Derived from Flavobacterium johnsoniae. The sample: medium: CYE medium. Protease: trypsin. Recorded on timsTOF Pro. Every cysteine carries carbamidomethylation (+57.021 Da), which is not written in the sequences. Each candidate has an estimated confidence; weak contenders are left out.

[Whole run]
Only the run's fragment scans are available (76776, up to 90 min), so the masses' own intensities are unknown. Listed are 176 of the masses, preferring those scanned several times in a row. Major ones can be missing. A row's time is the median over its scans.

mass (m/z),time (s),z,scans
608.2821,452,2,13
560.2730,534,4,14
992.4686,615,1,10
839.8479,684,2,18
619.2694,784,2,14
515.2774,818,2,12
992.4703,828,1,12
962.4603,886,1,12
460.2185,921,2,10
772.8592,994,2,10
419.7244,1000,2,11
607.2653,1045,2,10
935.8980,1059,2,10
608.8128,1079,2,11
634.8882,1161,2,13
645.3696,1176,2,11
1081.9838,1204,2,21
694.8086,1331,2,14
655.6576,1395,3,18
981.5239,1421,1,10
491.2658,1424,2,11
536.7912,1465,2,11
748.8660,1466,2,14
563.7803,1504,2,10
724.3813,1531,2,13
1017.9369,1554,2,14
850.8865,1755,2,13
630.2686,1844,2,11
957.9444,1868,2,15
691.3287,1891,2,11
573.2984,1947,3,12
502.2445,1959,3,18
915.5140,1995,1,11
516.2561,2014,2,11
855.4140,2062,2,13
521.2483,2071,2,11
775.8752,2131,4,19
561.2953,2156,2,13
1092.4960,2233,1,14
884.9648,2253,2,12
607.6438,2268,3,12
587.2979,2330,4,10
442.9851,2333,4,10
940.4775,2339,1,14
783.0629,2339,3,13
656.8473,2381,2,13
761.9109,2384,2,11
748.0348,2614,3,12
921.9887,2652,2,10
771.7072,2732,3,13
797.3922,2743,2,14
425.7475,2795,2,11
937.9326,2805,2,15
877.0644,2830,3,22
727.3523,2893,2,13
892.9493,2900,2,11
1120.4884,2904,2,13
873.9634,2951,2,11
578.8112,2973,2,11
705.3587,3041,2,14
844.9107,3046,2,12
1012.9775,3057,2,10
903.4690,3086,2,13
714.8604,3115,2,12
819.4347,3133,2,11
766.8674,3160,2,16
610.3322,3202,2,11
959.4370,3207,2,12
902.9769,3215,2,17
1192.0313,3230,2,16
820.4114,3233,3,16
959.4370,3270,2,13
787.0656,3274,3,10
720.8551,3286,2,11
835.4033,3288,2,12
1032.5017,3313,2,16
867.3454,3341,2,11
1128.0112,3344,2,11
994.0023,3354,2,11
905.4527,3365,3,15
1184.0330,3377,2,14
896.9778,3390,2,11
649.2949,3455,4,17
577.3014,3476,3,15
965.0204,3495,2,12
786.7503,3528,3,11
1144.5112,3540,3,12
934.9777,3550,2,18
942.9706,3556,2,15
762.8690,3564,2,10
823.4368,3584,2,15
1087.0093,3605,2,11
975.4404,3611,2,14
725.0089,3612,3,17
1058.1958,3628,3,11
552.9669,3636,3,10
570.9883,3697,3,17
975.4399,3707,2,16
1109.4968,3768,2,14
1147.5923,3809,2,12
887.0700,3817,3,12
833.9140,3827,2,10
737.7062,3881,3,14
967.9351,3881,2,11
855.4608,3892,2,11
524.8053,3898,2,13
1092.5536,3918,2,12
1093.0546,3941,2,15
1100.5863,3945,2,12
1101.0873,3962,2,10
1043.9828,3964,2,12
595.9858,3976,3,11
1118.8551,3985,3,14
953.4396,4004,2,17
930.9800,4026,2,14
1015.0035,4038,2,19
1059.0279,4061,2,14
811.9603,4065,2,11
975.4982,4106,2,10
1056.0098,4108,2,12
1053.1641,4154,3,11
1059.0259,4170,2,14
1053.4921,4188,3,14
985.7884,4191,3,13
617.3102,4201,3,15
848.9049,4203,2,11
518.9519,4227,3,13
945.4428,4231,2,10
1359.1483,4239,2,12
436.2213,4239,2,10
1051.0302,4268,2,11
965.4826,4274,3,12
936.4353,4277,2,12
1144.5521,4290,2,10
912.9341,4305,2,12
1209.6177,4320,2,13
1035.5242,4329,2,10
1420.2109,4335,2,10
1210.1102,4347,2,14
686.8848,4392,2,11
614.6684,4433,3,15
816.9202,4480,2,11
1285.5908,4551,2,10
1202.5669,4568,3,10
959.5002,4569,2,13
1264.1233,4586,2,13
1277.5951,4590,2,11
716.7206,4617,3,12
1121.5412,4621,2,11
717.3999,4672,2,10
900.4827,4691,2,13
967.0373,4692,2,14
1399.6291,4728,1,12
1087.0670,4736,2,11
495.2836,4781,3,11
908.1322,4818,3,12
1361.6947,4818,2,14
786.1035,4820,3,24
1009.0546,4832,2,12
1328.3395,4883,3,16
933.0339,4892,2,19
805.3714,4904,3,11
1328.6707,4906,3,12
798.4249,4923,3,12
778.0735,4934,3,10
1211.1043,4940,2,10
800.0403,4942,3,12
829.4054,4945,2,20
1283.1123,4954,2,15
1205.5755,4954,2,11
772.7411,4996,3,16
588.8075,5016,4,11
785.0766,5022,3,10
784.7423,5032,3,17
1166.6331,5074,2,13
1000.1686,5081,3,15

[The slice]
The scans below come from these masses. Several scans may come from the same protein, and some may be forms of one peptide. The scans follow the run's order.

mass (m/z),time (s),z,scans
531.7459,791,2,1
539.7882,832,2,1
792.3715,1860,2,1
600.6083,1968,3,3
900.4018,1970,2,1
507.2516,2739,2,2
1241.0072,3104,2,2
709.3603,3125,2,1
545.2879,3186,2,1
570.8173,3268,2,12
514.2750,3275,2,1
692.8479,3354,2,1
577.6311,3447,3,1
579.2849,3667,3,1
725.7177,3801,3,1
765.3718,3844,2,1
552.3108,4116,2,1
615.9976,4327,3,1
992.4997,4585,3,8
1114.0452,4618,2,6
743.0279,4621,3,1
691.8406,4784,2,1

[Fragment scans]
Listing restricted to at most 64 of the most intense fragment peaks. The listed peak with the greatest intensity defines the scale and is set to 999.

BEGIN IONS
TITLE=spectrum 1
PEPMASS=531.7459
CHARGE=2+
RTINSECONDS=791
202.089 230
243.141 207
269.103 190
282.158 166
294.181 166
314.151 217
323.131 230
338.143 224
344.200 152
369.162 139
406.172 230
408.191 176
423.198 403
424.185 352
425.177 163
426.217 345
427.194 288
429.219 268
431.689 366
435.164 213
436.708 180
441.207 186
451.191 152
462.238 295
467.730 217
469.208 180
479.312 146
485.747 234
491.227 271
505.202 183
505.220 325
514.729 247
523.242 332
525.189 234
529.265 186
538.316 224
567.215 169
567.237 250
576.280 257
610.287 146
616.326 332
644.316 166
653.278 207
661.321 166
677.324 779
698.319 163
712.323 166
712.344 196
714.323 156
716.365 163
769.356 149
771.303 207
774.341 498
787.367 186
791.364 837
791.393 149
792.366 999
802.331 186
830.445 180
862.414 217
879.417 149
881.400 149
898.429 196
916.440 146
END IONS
ID: EAANTNKWE
Certainty: 99%
Could also be: none
Protein: 2TM domain-containing protein (SAMN05444388_102483, A0A1M5JE43)
Peak labels: y7-NH3 2+ at 423.198, y3 at 462.238, b5-H2O at 469.208, prec-NH3 2+ at 523.242, y4 at 576.280, y5 at 677.324, b7-NH3 at 712.323, y6-NH3 at 774.341, y6 at 791.364, y7 at 862.414

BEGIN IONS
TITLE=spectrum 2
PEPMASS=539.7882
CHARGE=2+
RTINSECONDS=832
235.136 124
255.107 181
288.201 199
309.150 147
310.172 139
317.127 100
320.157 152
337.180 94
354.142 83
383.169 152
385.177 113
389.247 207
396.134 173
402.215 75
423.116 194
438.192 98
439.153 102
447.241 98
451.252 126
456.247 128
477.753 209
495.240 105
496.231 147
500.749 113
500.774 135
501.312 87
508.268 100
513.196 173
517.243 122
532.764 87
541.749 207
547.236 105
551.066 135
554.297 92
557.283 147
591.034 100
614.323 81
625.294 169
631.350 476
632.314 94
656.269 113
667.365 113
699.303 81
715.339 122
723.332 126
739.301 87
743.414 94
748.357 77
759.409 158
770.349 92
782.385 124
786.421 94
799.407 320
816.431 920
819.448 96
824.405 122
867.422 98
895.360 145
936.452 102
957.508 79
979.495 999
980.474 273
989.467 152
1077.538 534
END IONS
ID: VYGQNQTIR
Certainty: 99%
Could also be: none
Protein: TonB-dependent receptor, plug (Fjoh_0928, A5FLE9)
Peak labels: y2 at 288.201, b3 at 320.157, y3 at 389.247, y5-NH3 at 614.323, y5 at 631.350, y6 at 759.409, y7-NH3 at 799.407, y7 at 816.431, y8 at 979.495

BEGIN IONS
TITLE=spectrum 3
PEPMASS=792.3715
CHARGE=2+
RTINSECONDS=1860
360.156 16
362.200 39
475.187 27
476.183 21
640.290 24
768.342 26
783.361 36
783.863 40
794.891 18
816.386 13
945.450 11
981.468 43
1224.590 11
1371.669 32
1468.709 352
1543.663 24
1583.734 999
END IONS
ID: DPFDKNVQYDSAGK
Certainty: 99%
Could also be: none
Protein: TonB-dependent receptor, plug (Fjoh_0928, A5FLE9)
Peak labels: b3 at 360.156, y4 at 362.200, b4 at 475.187, y6 at 640.290, y7 at 768.342, prec-H2O 2+ at 783.361, prec-NH3 2+ at 783.863, b7 at 816.386, y9 at 981.468, y11 at 1224.590, y12 at 1371.669, y13 at 1468.709, prec at 1583.734

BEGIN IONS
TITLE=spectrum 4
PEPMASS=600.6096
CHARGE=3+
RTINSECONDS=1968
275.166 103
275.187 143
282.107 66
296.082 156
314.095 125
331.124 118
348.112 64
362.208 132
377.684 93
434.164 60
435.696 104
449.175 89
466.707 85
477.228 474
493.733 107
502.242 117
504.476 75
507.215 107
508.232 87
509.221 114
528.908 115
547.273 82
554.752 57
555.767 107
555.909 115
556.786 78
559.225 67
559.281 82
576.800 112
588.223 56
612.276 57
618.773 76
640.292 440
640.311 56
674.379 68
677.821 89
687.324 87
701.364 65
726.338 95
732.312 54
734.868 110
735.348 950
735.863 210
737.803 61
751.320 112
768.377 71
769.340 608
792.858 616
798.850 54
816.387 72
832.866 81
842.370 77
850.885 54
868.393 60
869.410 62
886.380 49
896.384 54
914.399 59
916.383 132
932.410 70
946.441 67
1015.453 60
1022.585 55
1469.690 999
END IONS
ID: TNDPFDKNVQ(deam)YDSAGK
Certainty: 99%
Could also be: none
Protein: TonB-dependent receptor, plug (Fjoh_0928, A5FLE9)
Peak labels: y3 at 275.166, b3-NH3 at 314.095, b3 at 331.124, y4 at 362.208, b8 2+ at 466.707, y5 at 477.228, y14 3+ at 528.908, y10 2+ at 555.767, y6 at 640.292, y12-H2O 2+ at 677.821, int. PFDKNV at 701.364, y13-H2O 2+ at 726.338, y13 2+ at 735.348, y7-H2O at 751.320, y7 at 769.340, y14 2+ at 792.858, b14 2+ at 798.850, y8 at 868.393, b8-H2O at 914.399, b8 at 932.410, y13 at 1469.690

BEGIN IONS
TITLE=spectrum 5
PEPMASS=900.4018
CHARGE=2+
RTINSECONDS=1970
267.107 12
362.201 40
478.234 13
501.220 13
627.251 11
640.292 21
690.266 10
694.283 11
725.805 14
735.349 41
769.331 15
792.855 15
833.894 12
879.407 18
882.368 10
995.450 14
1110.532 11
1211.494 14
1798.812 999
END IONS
The same neutral mass as scan 4, at another charge and at about the same time. Shared peaks include that scan's y4, y6, y7, y13 2+ and y14 2+.
ID: TNDPFDKNVQ(deam)YDSAGK
Certainty: 85%
Could also be: another sequence or form 15%
Protein: TonB-dependent receptor, plug (Fjoh_0928, A5FLE9)
Peak labels: y4 at 362.201, y6 at 640.292, b6 at 690.266, y13 2+ at 735.349, y7 at 769.331, y14 2+ at 792.855, y10 at 1110.532

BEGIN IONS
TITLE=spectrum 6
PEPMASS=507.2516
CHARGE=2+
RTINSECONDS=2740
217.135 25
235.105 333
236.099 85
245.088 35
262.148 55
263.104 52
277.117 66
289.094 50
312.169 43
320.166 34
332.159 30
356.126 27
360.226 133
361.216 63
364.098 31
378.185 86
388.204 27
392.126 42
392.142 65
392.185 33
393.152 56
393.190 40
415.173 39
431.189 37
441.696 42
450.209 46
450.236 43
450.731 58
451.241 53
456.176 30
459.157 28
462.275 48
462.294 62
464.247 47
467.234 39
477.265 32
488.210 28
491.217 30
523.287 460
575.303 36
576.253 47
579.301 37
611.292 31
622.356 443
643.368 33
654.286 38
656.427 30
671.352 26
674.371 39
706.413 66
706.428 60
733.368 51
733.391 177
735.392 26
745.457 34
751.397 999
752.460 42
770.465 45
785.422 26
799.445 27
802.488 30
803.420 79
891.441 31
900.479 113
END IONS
ID: DFEVYGGVK
Certainty: 99%
Could also be: none
Protein: TonB-dependent receptor, plug (Fjoh_0928, A5FLE9)
Peak labels: a2 at 235.105, b2-H2O at 245.088, y5 2+ at 262.148, b2 at 263.104, int. FE at 277.117, y4 at 360.226, b3 at 392.142, int. EVY at 392.185, b4 at 491.217, y5 at 523.287, y6 at 622.356, b5 at 654.286, y7-H2O at 733.391, y7 at 751.397

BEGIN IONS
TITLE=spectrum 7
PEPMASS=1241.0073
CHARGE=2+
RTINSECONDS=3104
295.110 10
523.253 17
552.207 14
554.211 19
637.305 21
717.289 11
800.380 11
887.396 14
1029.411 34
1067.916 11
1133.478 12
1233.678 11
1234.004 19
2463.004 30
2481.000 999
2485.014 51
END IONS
ID: MYEQYGQEFSSDESYNNAYR
Certainty: 90%
Could also be: none
Protein: 2TM domain-containing protein (SAMN05444388_102483, A0A1M5JE43)
Peak labels: b2 at 295.110, y4 at 523.253, b4 at 552.207, y5 at 637.305, y6 at 800.380, y7 at 887.396, b8 at 1029.411, prec at 2481.000

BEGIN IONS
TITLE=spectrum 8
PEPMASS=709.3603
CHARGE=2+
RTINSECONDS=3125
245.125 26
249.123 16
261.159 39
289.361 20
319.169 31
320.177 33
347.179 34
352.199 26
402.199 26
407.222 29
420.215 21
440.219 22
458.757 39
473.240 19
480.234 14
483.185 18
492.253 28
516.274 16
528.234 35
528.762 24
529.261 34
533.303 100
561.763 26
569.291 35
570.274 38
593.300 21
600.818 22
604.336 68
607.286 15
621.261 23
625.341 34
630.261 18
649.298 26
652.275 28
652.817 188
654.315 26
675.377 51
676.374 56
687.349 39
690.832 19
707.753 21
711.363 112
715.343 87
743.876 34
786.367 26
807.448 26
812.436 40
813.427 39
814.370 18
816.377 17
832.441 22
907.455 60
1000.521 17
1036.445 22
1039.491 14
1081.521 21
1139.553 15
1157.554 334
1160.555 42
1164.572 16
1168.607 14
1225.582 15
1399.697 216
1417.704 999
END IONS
ID: LFTEDHAALTGSR
Certainty: 99%
Could also be: none
Protein: TonB-dependent receptor, plug (Fjoh_0928, A5FLE9)
Peak labels: y2-NH3 at 245.125, b2 at 261.159, y3 at 319.169, y4 at 420.215, b4-H2O at 473.240, int. TEDH at 483.185, y5-NH3 at 516.274, y10 2+ at 528.762, y5 at 533.303, y11-H2O 2+ at 570.274, y6 at 604.336, y12 2+ at 652.817, y7 at 675.377, y8 at 812.436, b7 at 814.370, b10-H2O at 1081.521, y11-H2O at 1139.553, y11 at 1157.554, b12-H2O at 1225.582, prec at 1417.704

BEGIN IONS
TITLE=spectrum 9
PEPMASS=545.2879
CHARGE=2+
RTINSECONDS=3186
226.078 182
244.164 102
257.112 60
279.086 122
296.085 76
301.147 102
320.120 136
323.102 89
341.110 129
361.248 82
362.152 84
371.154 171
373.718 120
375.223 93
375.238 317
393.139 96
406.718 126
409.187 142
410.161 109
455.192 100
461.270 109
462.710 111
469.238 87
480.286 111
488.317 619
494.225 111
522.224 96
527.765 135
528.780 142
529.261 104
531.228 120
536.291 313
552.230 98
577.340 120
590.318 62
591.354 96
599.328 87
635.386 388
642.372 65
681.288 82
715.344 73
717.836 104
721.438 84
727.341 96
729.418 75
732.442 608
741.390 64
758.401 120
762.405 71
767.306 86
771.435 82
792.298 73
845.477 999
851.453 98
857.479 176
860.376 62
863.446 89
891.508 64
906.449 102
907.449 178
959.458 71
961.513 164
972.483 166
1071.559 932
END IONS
ID: QN(deam)NPFLISR
Certainty: 60%
Could also be: QNN(deam)PFLISR 40%
The doubt is over which residue is modified.
Protein: TonB-dependent receptor, plug (Fjoh_0928, A5FLE9)
Peak labels for the first candidate: b2-H2O at 226.078, b3-NH3 at 341.110, y3 at 375.238, b4 at 455.192, y4 at 488.317, prec-H2O 2+ at 536.291, y5 at 635.386, b6 at 715.344, y6 at 732.442, y8 at 961.513

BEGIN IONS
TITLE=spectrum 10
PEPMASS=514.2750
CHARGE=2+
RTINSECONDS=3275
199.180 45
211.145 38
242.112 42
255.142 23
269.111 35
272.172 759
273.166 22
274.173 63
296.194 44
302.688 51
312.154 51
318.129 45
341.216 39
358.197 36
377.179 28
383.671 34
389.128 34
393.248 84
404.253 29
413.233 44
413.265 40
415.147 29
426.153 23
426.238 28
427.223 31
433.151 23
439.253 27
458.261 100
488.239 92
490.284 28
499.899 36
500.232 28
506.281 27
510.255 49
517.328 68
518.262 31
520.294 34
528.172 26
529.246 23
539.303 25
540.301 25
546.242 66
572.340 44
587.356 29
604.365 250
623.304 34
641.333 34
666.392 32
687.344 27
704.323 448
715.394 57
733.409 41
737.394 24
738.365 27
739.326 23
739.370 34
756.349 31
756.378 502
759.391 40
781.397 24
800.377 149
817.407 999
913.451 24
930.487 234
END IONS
ID: PLLSETDPR
Certainty: 98%
Could also be: none
Protein: TonB-dependent receptor, plug (Fjoh_0928, A5FLE9)
Peak labels: b2 at 211.145, y2-NH3 at 255.142, y2 at 272.172, int. SET at 318.129, b4-H2O at 393.248, y4 at 488.239, b5 at 540.301, y6 at 704.323, b7-H2O at 738.365, b7 at 756.378, y7-NH3 at 800.377, y7 at 817.407, y8-NH3 at 913.451, y8 at 930.487

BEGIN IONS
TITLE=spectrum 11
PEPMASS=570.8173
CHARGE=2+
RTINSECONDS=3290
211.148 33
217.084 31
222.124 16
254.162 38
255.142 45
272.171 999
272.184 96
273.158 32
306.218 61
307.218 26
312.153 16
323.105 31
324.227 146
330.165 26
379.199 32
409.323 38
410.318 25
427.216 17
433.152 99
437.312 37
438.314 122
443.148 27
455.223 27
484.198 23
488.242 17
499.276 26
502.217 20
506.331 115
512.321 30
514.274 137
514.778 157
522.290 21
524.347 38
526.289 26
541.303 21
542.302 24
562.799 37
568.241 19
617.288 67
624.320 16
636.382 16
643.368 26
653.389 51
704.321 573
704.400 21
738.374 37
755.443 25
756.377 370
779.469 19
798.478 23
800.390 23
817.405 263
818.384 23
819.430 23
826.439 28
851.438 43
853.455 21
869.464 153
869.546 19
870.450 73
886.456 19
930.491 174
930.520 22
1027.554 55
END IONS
Against scan 10, this peptide measures about 113.08 Da heavier. The peaks in common include that scan's y2, y4, y6, y7 and y8. Shifted by that mass: scan 10's b2 to 324.227 (b3 here), b5 to 653.389 (b6 here), b7 to 869.464 (b8 here).
ID: LPLLSETDPR
Certainty: 99%
Could also be: none
Protein: TonB-dependent receptor, plug (Fjoh_0928, A5FLE9)
Peak labels: b2 at 211.148, int. SE at 217.084, y2-H2O at 254.162, y2-NH3 at 255.142, y2 at 272.171, b3-H2O at 306.218, int. LSE-H2O at 312.153, b3 at 324.227, int. LSE at 330.165, b4 at 437.312, y4 at 488.242, b5-H2O at 506.331, y9 2+ at 514.274, y9 2+ isotope at 514.778, b5 at 524.347, y5 at 617.288, b6 at 653.389, y6 at 704.321, y7-NH3 at 800.390, y7 at 817.405, b8-H2O at 851.438, b8 at 869.464, y8 at 930.491, y9 at 1027.554

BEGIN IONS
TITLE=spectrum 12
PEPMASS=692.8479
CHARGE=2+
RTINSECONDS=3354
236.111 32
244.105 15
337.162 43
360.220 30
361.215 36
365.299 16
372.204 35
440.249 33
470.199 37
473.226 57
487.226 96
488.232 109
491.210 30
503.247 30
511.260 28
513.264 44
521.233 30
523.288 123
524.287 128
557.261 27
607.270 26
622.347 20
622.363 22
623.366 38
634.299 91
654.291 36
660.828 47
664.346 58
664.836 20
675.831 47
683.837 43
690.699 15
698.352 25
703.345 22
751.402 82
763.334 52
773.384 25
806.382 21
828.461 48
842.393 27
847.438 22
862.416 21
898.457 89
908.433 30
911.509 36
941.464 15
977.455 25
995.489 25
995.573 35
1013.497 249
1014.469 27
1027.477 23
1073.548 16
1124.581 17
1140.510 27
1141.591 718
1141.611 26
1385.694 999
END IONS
Relative to scan 6, the neutral mass is about 371.19 Da heavier. The peaks in common include scan 6's y4, y5, y6 and y7. Moved by the same mass: that scan's b2 to 634.299 (b5 here), b3 to 763.334 (b6 here), b4 to 862.416 (b7 here).
ID: GWKDFEVYGGVK
Certainty: 99%
Could also be: none
Protein: TonB-dependent receptor, plug (Fjoh_0928, A5FLE9)
Peak labels: b2 at 244.105, y4 at 360.220, b3 at 372.204, b4-NH3 at 470.199, b4 at 487.226, y5 at 523.288, y6 at 622.363, b5 at 634.299, y11 2+ at 664.346, prec-H2O 2+ at 683.837, y7 at 751.402, b6 at 763.334, b7 at 862.416, y8 at 898.457, y9-H2O at 995.489, y9 at 1013.497, y10-NH3 at 1124.581, y10 at 1141.591

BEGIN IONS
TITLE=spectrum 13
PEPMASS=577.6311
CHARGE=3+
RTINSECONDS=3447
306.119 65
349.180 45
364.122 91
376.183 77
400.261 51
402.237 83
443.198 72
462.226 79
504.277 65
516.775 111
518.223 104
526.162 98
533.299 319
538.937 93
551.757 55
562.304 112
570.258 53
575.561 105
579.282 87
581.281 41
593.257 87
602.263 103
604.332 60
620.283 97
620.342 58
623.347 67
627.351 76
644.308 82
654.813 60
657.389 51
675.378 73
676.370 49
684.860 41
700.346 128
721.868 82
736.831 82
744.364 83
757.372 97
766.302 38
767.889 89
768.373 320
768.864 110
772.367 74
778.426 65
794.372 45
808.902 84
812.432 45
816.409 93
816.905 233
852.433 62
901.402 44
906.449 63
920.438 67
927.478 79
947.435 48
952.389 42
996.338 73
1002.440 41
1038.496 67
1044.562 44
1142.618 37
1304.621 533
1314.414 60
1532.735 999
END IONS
Compared with scan 8, the neutral mass is about 313.17 Da heavier. Shared peaks include scan 8's y5, y6 and y8.
ID: VVN(deam)LFTEDHAALTGSR
Certainty: 80%
Could also be: VVNLFTEDHAALTGSR at M+1 15%
The 1 Da shift has two readings: isotope or deamidation.
Protein: TonB-dependent receptor, plug (Fjoh_0928, A5FLE9)
Peak labels for the first candidate: y5 at 533.299, y11 2+ at 579.282, y6 at 604.332, y12-NH3 2+ at 644.308, b6 at 675.378, y13-H2O 2+ at 700.346, y8 at 812.432, y15 2+ at 816.409, y9 at 927.478, b9-H2O at 1038.496, y12 at 1304.621, y14 at 1532.735

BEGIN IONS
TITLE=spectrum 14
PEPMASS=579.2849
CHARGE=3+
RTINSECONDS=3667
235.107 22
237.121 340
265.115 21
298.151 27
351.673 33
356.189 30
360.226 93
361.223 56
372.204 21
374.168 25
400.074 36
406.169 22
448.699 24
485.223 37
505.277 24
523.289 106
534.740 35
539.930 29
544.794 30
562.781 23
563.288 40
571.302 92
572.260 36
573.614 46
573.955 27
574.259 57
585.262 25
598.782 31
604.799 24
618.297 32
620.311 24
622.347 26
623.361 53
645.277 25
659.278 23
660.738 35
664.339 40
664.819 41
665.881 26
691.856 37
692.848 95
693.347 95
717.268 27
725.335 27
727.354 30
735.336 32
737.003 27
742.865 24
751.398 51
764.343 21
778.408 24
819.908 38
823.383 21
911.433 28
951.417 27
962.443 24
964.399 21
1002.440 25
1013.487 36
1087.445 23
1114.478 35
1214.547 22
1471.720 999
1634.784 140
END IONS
Against scan 12, the neutral mass is about 351.15 Da heavier. The peaks in common include that scan's y4, y5, y7, y9 and y11 2+. Moved by the same mass: scan 12's b6 to 1114.478 (b9 here).
ID: TYSGWKDFEVYGGVK
Certainty: 99%
Could also be: none
Protein: TonB-dependent receptor, plug (Fjoh_0928, A5FLE9)
Peak labels: a2 at 237.121, b2 at 265.115, y4 at 360.226, int. GWK at 372.204, y5 at 523.289, y10-NH3 2+ at 562.781, y10 2+ at 571.302, prec-NH3 3+ at 573.614, y6 at 622.347, y11 2+ at 664.339, y12 2+ at 692.848, y12 2+ isotope at 693.347, y13-H2O 2+ at 727.354, y7 at 751.398, y9 at 1013.487, b9 at 1114.478, y13 at 1471.720, y14 at 1634.784

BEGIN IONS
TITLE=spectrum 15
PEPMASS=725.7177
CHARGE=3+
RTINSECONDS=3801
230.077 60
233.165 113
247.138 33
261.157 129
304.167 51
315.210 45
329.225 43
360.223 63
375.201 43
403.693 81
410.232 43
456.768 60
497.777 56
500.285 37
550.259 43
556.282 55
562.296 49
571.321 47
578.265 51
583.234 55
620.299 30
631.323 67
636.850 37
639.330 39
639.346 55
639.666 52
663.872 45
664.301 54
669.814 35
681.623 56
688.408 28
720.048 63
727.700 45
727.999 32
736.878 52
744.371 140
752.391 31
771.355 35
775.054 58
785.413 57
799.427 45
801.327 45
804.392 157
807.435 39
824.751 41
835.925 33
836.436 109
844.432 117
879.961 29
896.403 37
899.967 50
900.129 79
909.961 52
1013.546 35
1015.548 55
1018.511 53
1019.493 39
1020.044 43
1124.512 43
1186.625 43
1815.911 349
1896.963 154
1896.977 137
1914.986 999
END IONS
ID: FIVGATVLDNKNVENGISER
Certainty: 90%
Could also be: none
Protein: TonB-dependent receptor, plug (Fjoh_0928, A5FLE9)
Peak labels: int. DN at 230.077, a2 at 233.165, b2 at 261.157, y2 at 304.167, b3 at 360.223, b6-H2O at 571.321, b12 2+ at 636.850, b7 at 688.408, prec-NH3 3+ at 720.048, y13 2+ at 744.371, b15-NH3 2+ at 799.427, y7 at 804.392, y15-NH3 2+ at 835.925, b16 2+ at 836.436, y15 2+ at 844.432, y16 2+ at 879.961, y17-NH3 2+ at 899.967, b10-NH3 at 1013.546, y17 at 1815.911, y18-H2O at 1896.977, y18 at 1914.986

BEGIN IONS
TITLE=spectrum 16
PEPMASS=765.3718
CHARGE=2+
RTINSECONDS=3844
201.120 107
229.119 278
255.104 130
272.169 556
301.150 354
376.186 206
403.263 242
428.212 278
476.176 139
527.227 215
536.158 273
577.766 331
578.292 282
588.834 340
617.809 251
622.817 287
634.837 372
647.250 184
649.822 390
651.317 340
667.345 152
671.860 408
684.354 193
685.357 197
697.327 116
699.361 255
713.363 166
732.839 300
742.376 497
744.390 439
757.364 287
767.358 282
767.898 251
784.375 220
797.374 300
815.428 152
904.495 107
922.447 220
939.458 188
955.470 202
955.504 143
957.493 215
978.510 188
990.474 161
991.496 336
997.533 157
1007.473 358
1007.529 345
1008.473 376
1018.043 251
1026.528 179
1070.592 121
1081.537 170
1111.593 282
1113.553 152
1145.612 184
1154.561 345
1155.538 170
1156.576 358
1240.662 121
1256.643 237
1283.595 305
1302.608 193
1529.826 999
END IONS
ID: DIFFSSDWEQKK
Certainty: 90%
Could also be: none
Protein: 2TM domain-containing protein (SAMN05444388_102483, A0A1M5JE43)
Peak labels: a2 at 201.120, b2 at 229.119, b3 at 376.186, y3 at 403.263, y9 2+ at 577.766, y10 2+ at 651.317, b6 at 697.327, y8 at 1007.473, y8 isotope at 1008.473, y9 at 1154.561, y10-H2O at 1283.595

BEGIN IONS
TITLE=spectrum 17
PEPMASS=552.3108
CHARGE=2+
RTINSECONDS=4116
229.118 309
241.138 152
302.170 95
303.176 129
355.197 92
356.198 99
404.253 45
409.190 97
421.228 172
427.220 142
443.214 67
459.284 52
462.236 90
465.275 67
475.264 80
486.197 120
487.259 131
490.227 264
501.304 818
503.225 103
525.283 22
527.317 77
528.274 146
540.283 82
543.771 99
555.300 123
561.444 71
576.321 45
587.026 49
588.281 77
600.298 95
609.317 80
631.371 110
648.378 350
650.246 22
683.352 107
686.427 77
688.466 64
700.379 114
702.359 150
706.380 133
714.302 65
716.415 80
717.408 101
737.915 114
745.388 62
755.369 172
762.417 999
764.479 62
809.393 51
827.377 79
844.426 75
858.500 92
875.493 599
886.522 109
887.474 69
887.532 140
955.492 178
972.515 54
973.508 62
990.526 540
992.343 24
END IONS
ID: IDLNFPSGLK
Certainty: 99%
Could also be: none
Protein: TonB-dependent receptor, plug (Fjoh_0928, A5FLE9)
Peak labels: b2 at 229.118, int. PSGL at 355.197, y4 at 404.253, y9-NH3 2+ at 487.259, y5 at 501.304, y6 at 648.378, b6-NH3 at 683.352, b6 at 700.379, y7-NH3 at 745.388, y7 at 762.417, b8 at 844.426, y8 at 875.493, y9-H2O at 972.515, y9-NH3 at 973.508, y9 at 990.526

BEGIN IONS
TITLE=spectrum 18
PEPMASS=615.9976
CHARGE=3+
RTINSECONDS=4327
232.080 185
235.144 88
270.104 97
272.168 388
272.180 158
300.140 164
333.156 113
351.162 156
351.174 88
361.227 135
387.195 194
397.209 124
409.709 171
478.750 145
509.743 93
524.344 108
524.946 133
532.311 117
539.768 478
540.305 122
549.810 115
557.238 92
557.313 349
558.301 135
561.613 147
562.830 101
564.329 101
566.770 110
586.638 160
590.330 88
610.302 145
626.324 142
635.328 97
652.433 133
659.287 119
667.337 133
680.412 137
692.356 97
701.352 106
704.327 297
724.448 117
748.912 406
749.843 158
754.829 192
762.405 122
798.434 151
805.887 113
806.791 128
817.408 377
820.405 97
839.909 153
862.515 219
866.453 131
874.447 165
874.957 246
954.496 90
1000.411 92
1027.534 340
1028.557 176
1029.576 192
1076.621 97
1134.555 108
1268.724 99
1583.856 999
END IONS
Relative to scan 11, the neutral mass is about 705.35 Da heavier. Recurring here: scan 11's y2, y6, y7 and y9. Shifted by that mass: scan 11's b3 to 1029.576 (b9 here).
ID: VYSPMKLPLLSETDPR
Certainty: 99%
Could also be: none
Protein: TonB-dependent receptor, plug (Fjoh_0928, A5FLE9)
Peak labels: a2 at 235.144, y2 at 272.168, y5-H2O 2+ at 300.140, y3 at 387.195, int. PLLSE at 540.305, b10-H2O 2+ at 562.830, y6 at 704.327, y13 2+ at 748.912, y7 at 817.408, y9 at 1027.534, b9 at 1029.576, y11 at 1268.724, y14 at 1583.856

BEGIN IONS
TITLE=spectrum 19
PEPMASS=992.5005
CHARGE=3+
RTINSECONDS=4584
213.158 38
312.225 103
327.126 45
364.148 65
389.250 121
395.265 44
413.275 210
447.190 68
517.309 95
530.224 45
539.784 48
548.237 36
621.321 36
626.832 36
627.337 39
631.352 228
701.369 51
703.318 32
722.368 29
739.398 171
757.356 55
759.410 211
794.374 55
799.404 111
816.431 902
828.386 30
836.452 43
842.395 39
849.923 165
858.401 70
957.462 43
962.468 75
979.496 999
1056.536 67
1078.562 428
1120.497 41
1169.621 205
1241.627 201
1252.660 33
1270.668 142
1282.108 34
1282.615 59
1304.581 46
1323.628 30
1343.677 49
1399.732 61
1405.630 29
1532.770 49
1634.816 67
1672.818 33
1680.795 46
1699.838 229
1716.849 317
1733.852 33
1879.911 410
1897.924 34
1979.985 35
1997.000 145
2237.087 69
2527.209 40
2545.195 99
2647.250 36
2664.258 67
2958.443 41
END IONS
Relative to scan 2, this peptide measures about 1896.92 Da heavier. The peaks in common include scan 2's y3, y5, y6, y7 and y8.
ID: VLVTPDNPYGLTFDTTYVYGQNQTIR
Certainty: 99%
Could also be: none
Protein: TonB-dependent receptor, plug (Fjoh_0928, A5FLE9)
Peak labels: b2 at 213.158, b3 at 312.225, int. TFD at 364.148, y3 at 389.250, b4-H2O at 395.265, b4 at 413.275, y4 at 517.309, y9 2+ at 539.784, y10 2+ at 621.321, y5 at 631.352, y12 2+ at 722.368, b7 at 739.398, y6 at 759.410, y7-NH3 at 799.404, y7 at 816.431, b8 at 836.452, y8-NH3 at 962.468, y8 at 979.496, b10 at 1056.536, y9 at 1078.562, b11 at 1169.621, y10 at 1241.627, b12-H2O at 1252.660, b12 at 1270.668, y22 2+ at 1282.108, y22 2+ isotope at 1282.615, y23-H2O 2+ at 1323.628, b13-H2O at 1399.732, b14 at 1532.770, b16-H2O at 1716.849, b17-H2O at 1879.911, b17 at 1897.924, b18 at 1997.000, y19 at 2237.087, y22-H2O at 2545.195, y23-NH3 at 2647.250, y23 at 2664.258

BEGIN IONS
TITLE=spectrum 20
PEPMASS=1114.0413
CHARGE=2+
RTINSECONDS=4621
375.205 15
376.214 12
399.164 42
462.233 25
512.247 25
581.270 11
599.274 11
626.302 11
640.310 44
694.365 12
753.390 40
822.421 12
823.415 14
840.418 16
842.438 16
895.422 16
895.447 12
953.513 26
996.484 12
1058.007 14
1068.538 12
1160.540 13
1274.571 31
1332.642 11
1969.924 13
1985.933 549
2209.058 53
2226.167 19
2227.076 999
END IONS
ID: IQPWDLSIDYTGNVYSPMK
Certainty: 99%
Could also be: none
Protein: TonB-dependent receptor, plug (Fjoh_0928, A5FLE9)
Peak labels: y3 at 375.205, int. PWD at 399.164, y4 at 462.233, int. PWDL at 512.247, b5 at 640.310, b6 at 753.390, b7-H2O at 822.421, b7 at 840.418, y8 at 895.422, b8 at 953.513, y9 at 996.484, b9 at 1068.538, y11 at 1274.571, b11 at 1332.642, y17 at 1985.933, prec at 2227.076

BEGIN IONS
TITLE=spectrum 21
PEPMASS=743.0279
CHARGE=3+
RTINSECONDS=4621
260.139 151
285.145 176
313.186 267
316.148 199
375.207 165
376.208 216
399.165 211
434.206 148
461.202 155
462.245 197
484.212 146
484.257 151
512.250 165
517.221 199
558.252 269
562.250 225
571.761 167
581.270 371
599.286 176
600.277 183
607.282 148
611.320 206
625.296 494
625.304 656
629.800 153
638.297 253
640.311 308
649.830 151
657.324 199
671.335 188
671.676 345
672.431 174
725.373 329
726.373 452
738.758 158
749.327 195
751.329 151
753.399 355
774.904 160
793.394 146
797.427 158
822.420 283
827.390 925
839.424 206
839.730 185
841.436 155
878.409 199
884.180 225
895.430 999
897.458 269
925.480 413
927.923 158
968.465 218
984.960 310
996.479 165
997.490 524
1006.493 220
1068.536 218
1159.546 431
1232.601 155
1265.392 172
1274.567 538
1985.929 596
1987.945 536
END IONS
Same neutral mass as scan 20, in a different charge state and at about the same time. The peaks in common include scan 20's b6, b9, y3, y4, y8, y9, y11 and y17.
ID: IQPWDLSIDYTGNVYSPMK
Certainty: 99%
Could also be: none
Protein: TonB-dependent receptor, plug (Fjoh_0928, A5FLE9)
Peak labels: int. DLS at 316.148, y3 at 375.207, int. PWD at 399.165, int. GNVY at 434.206, y4 at 462.245, int. PWDL at 512.250, y10-NH3 2+ at 571.761, int. PWDLS at 599.286, y5-H2O at 607.282, y5 at 625.304, b5 at 640.311, b6 at 753.399, b7-H2O at 822.420, y8-NH3 at 878.409, y8 at 895.430, y17-NH3 2+ at 984.960, y9 at 996.479, b9 at 1068.536, y10 at 1159.546, y11 at 1274.567, y17 at 1985.929

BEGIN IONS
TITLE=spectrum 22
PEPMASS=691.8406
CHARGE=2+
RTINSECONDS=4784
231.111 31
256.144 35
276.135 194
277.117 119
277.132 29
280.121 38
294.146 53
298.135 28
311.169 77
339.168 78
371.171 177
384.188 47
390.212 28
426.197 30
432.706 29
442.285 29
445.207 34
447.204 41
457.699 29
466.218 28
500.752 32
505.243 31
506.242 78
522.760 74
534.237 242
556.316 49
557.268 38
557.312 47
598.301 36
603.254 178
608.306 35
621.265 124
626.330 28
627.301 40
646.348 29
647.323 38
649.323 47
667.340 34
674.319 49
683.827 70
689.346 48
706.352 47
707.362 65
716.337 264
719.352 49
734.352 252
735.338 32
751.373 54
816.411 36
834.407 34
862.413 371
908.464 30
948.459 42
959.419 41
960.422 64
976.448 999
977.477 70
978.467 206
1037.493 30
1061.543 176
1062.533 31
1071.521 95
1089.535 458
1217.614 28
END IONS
ID: SPWYSIQNIQF
Certainty: 99%
Could also be: none
Protein: TonB-dependent receptor, plug (Fjoh_0928, A5FLE9)
Peak labels: y2-H2O at 276.135, y2-NH3 at 277.117, y2 at 294.146, b3 at 371.171, int. PWY at 447.204, a4 at 506.242, b4 at 534.237, b5-H2O at 603.254, b5 at 621.265, int. PWYSI at 647.323, y5 at 649.323, a6 at 706.352, b6-H2O at 716.337, b6 at 734.352, b7 at 862.413, a8 at 948.459, b8-NH3 at 959.419, b8 at 976.448, a9 at 1061.543, b9-H2O at 1071.521, b9 at 1089.535, b10 at 1217.614

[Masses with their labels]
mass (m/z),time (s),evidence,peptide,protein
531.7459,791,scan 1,EAANTNKWE,2TM domain-containing protein (A0A1M5JE43)
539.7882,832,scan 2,VYGQNQTIR,"TonB-dependent receptor, plug (A5FLE9)"
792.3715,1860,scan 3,DPFDKNVQYDSAGK,"TonB-dependent receptor, plug (A5FLE9)"
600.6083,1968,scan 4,TNDPFDKNVQ(deam)YDSAGK,"TonB-dependent receptor, plug (A5FLE9)"
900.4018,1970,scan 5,TNDPFDKNVQ(deam)YDSAGK,"TonB-dependent receptor, plug (A5FLE9)"
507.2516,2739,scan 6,DFEVYGGVK,"TonB-dependent receptor, plug (A5FLE9)"
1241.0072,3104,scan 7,MYEQYGQEFSSDESYNNAYR,2TM domain-containing protein (A0A1M5JE43)
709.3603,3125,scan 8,LFTEDHAALTGSR,"TonB-dependent receptor, plug (A5FLE9)"
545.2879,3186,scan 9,QN(deam)NPFLISR (site uncertain),"TonB-dependent receptor, plug (A5FLE9)"
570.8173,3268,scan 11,LPLLSETDPR,"TonB-dependent receptor, plug (A5FLE9)"
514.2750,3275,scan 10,PLLSETDPR,"TonB-dependent receptor, plug (A5FLE9)"
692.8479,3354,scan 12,GWKDFEVYGGVK,"TonB-dependent receptor, plug (A5FLE9)"
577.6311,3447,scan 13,VVN(deam)LFTEDHAALTGSR (uncertain),"TonB-dependent receptor, plug (A5FLE9)"
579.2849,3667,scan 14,TYSGWKDFEVYGGVK,"TonB-dependent receptor, plug (A5FLE9)"
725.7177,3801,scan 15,FIVGATVLDNKNVENGISER,"TonB-dependent receptor, plug (A5FLE9)"
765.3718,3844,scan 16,DIFFSSDWEQKK,2TM domain-containing protein (A0A1M5JE43)
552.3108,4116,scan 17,IDLNFPSGLK,"TonB-dependent receptor, plug (A5FLE9)"
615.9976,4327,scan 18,VYSPMKLPLLSETDPR,"TonB-dependent receptor, plug (A5FLE9)"
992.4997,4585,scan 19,VLVTPDNPYGLTFDTTYVYGQNQTIR,"TonB-dependent receptor, plug (A5FLE9)"
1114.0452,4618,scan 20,IQPWDLSIDYTGNVYSPMK,"TonB-dependent receptor, plug (A5FLE9)"
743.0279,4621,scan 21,IQPWDLSIDYTGNVYSPMK,"TonB-dependent receptor, plug (A5FLE9)"
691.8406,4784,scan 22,SPWYSIQNIQF,"TonB-dependent receptor, plug (A5FLE9)"

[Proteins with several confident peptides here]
- Scans 1, 7 and 16: 3 peptides of 2TM domain-containing protein (SAMN05444388_102483, A0A1M5JE43). These scans cover residues 8-27, 95-106 and 114-122 of its 122 residues.
- Scans 2, 3, 4, 5, 6, 8, 9, 10, 11, 12, 13, 14, 15, 17, 18, 19, 20, 21 and 22: 17 peptides of TonB-dependent receptor, plug (Fjoh_0928, A5FLE9). These scans cover residues 487-502, 578-607, 624-652, 656-681 and 690-740 of its 750 residues.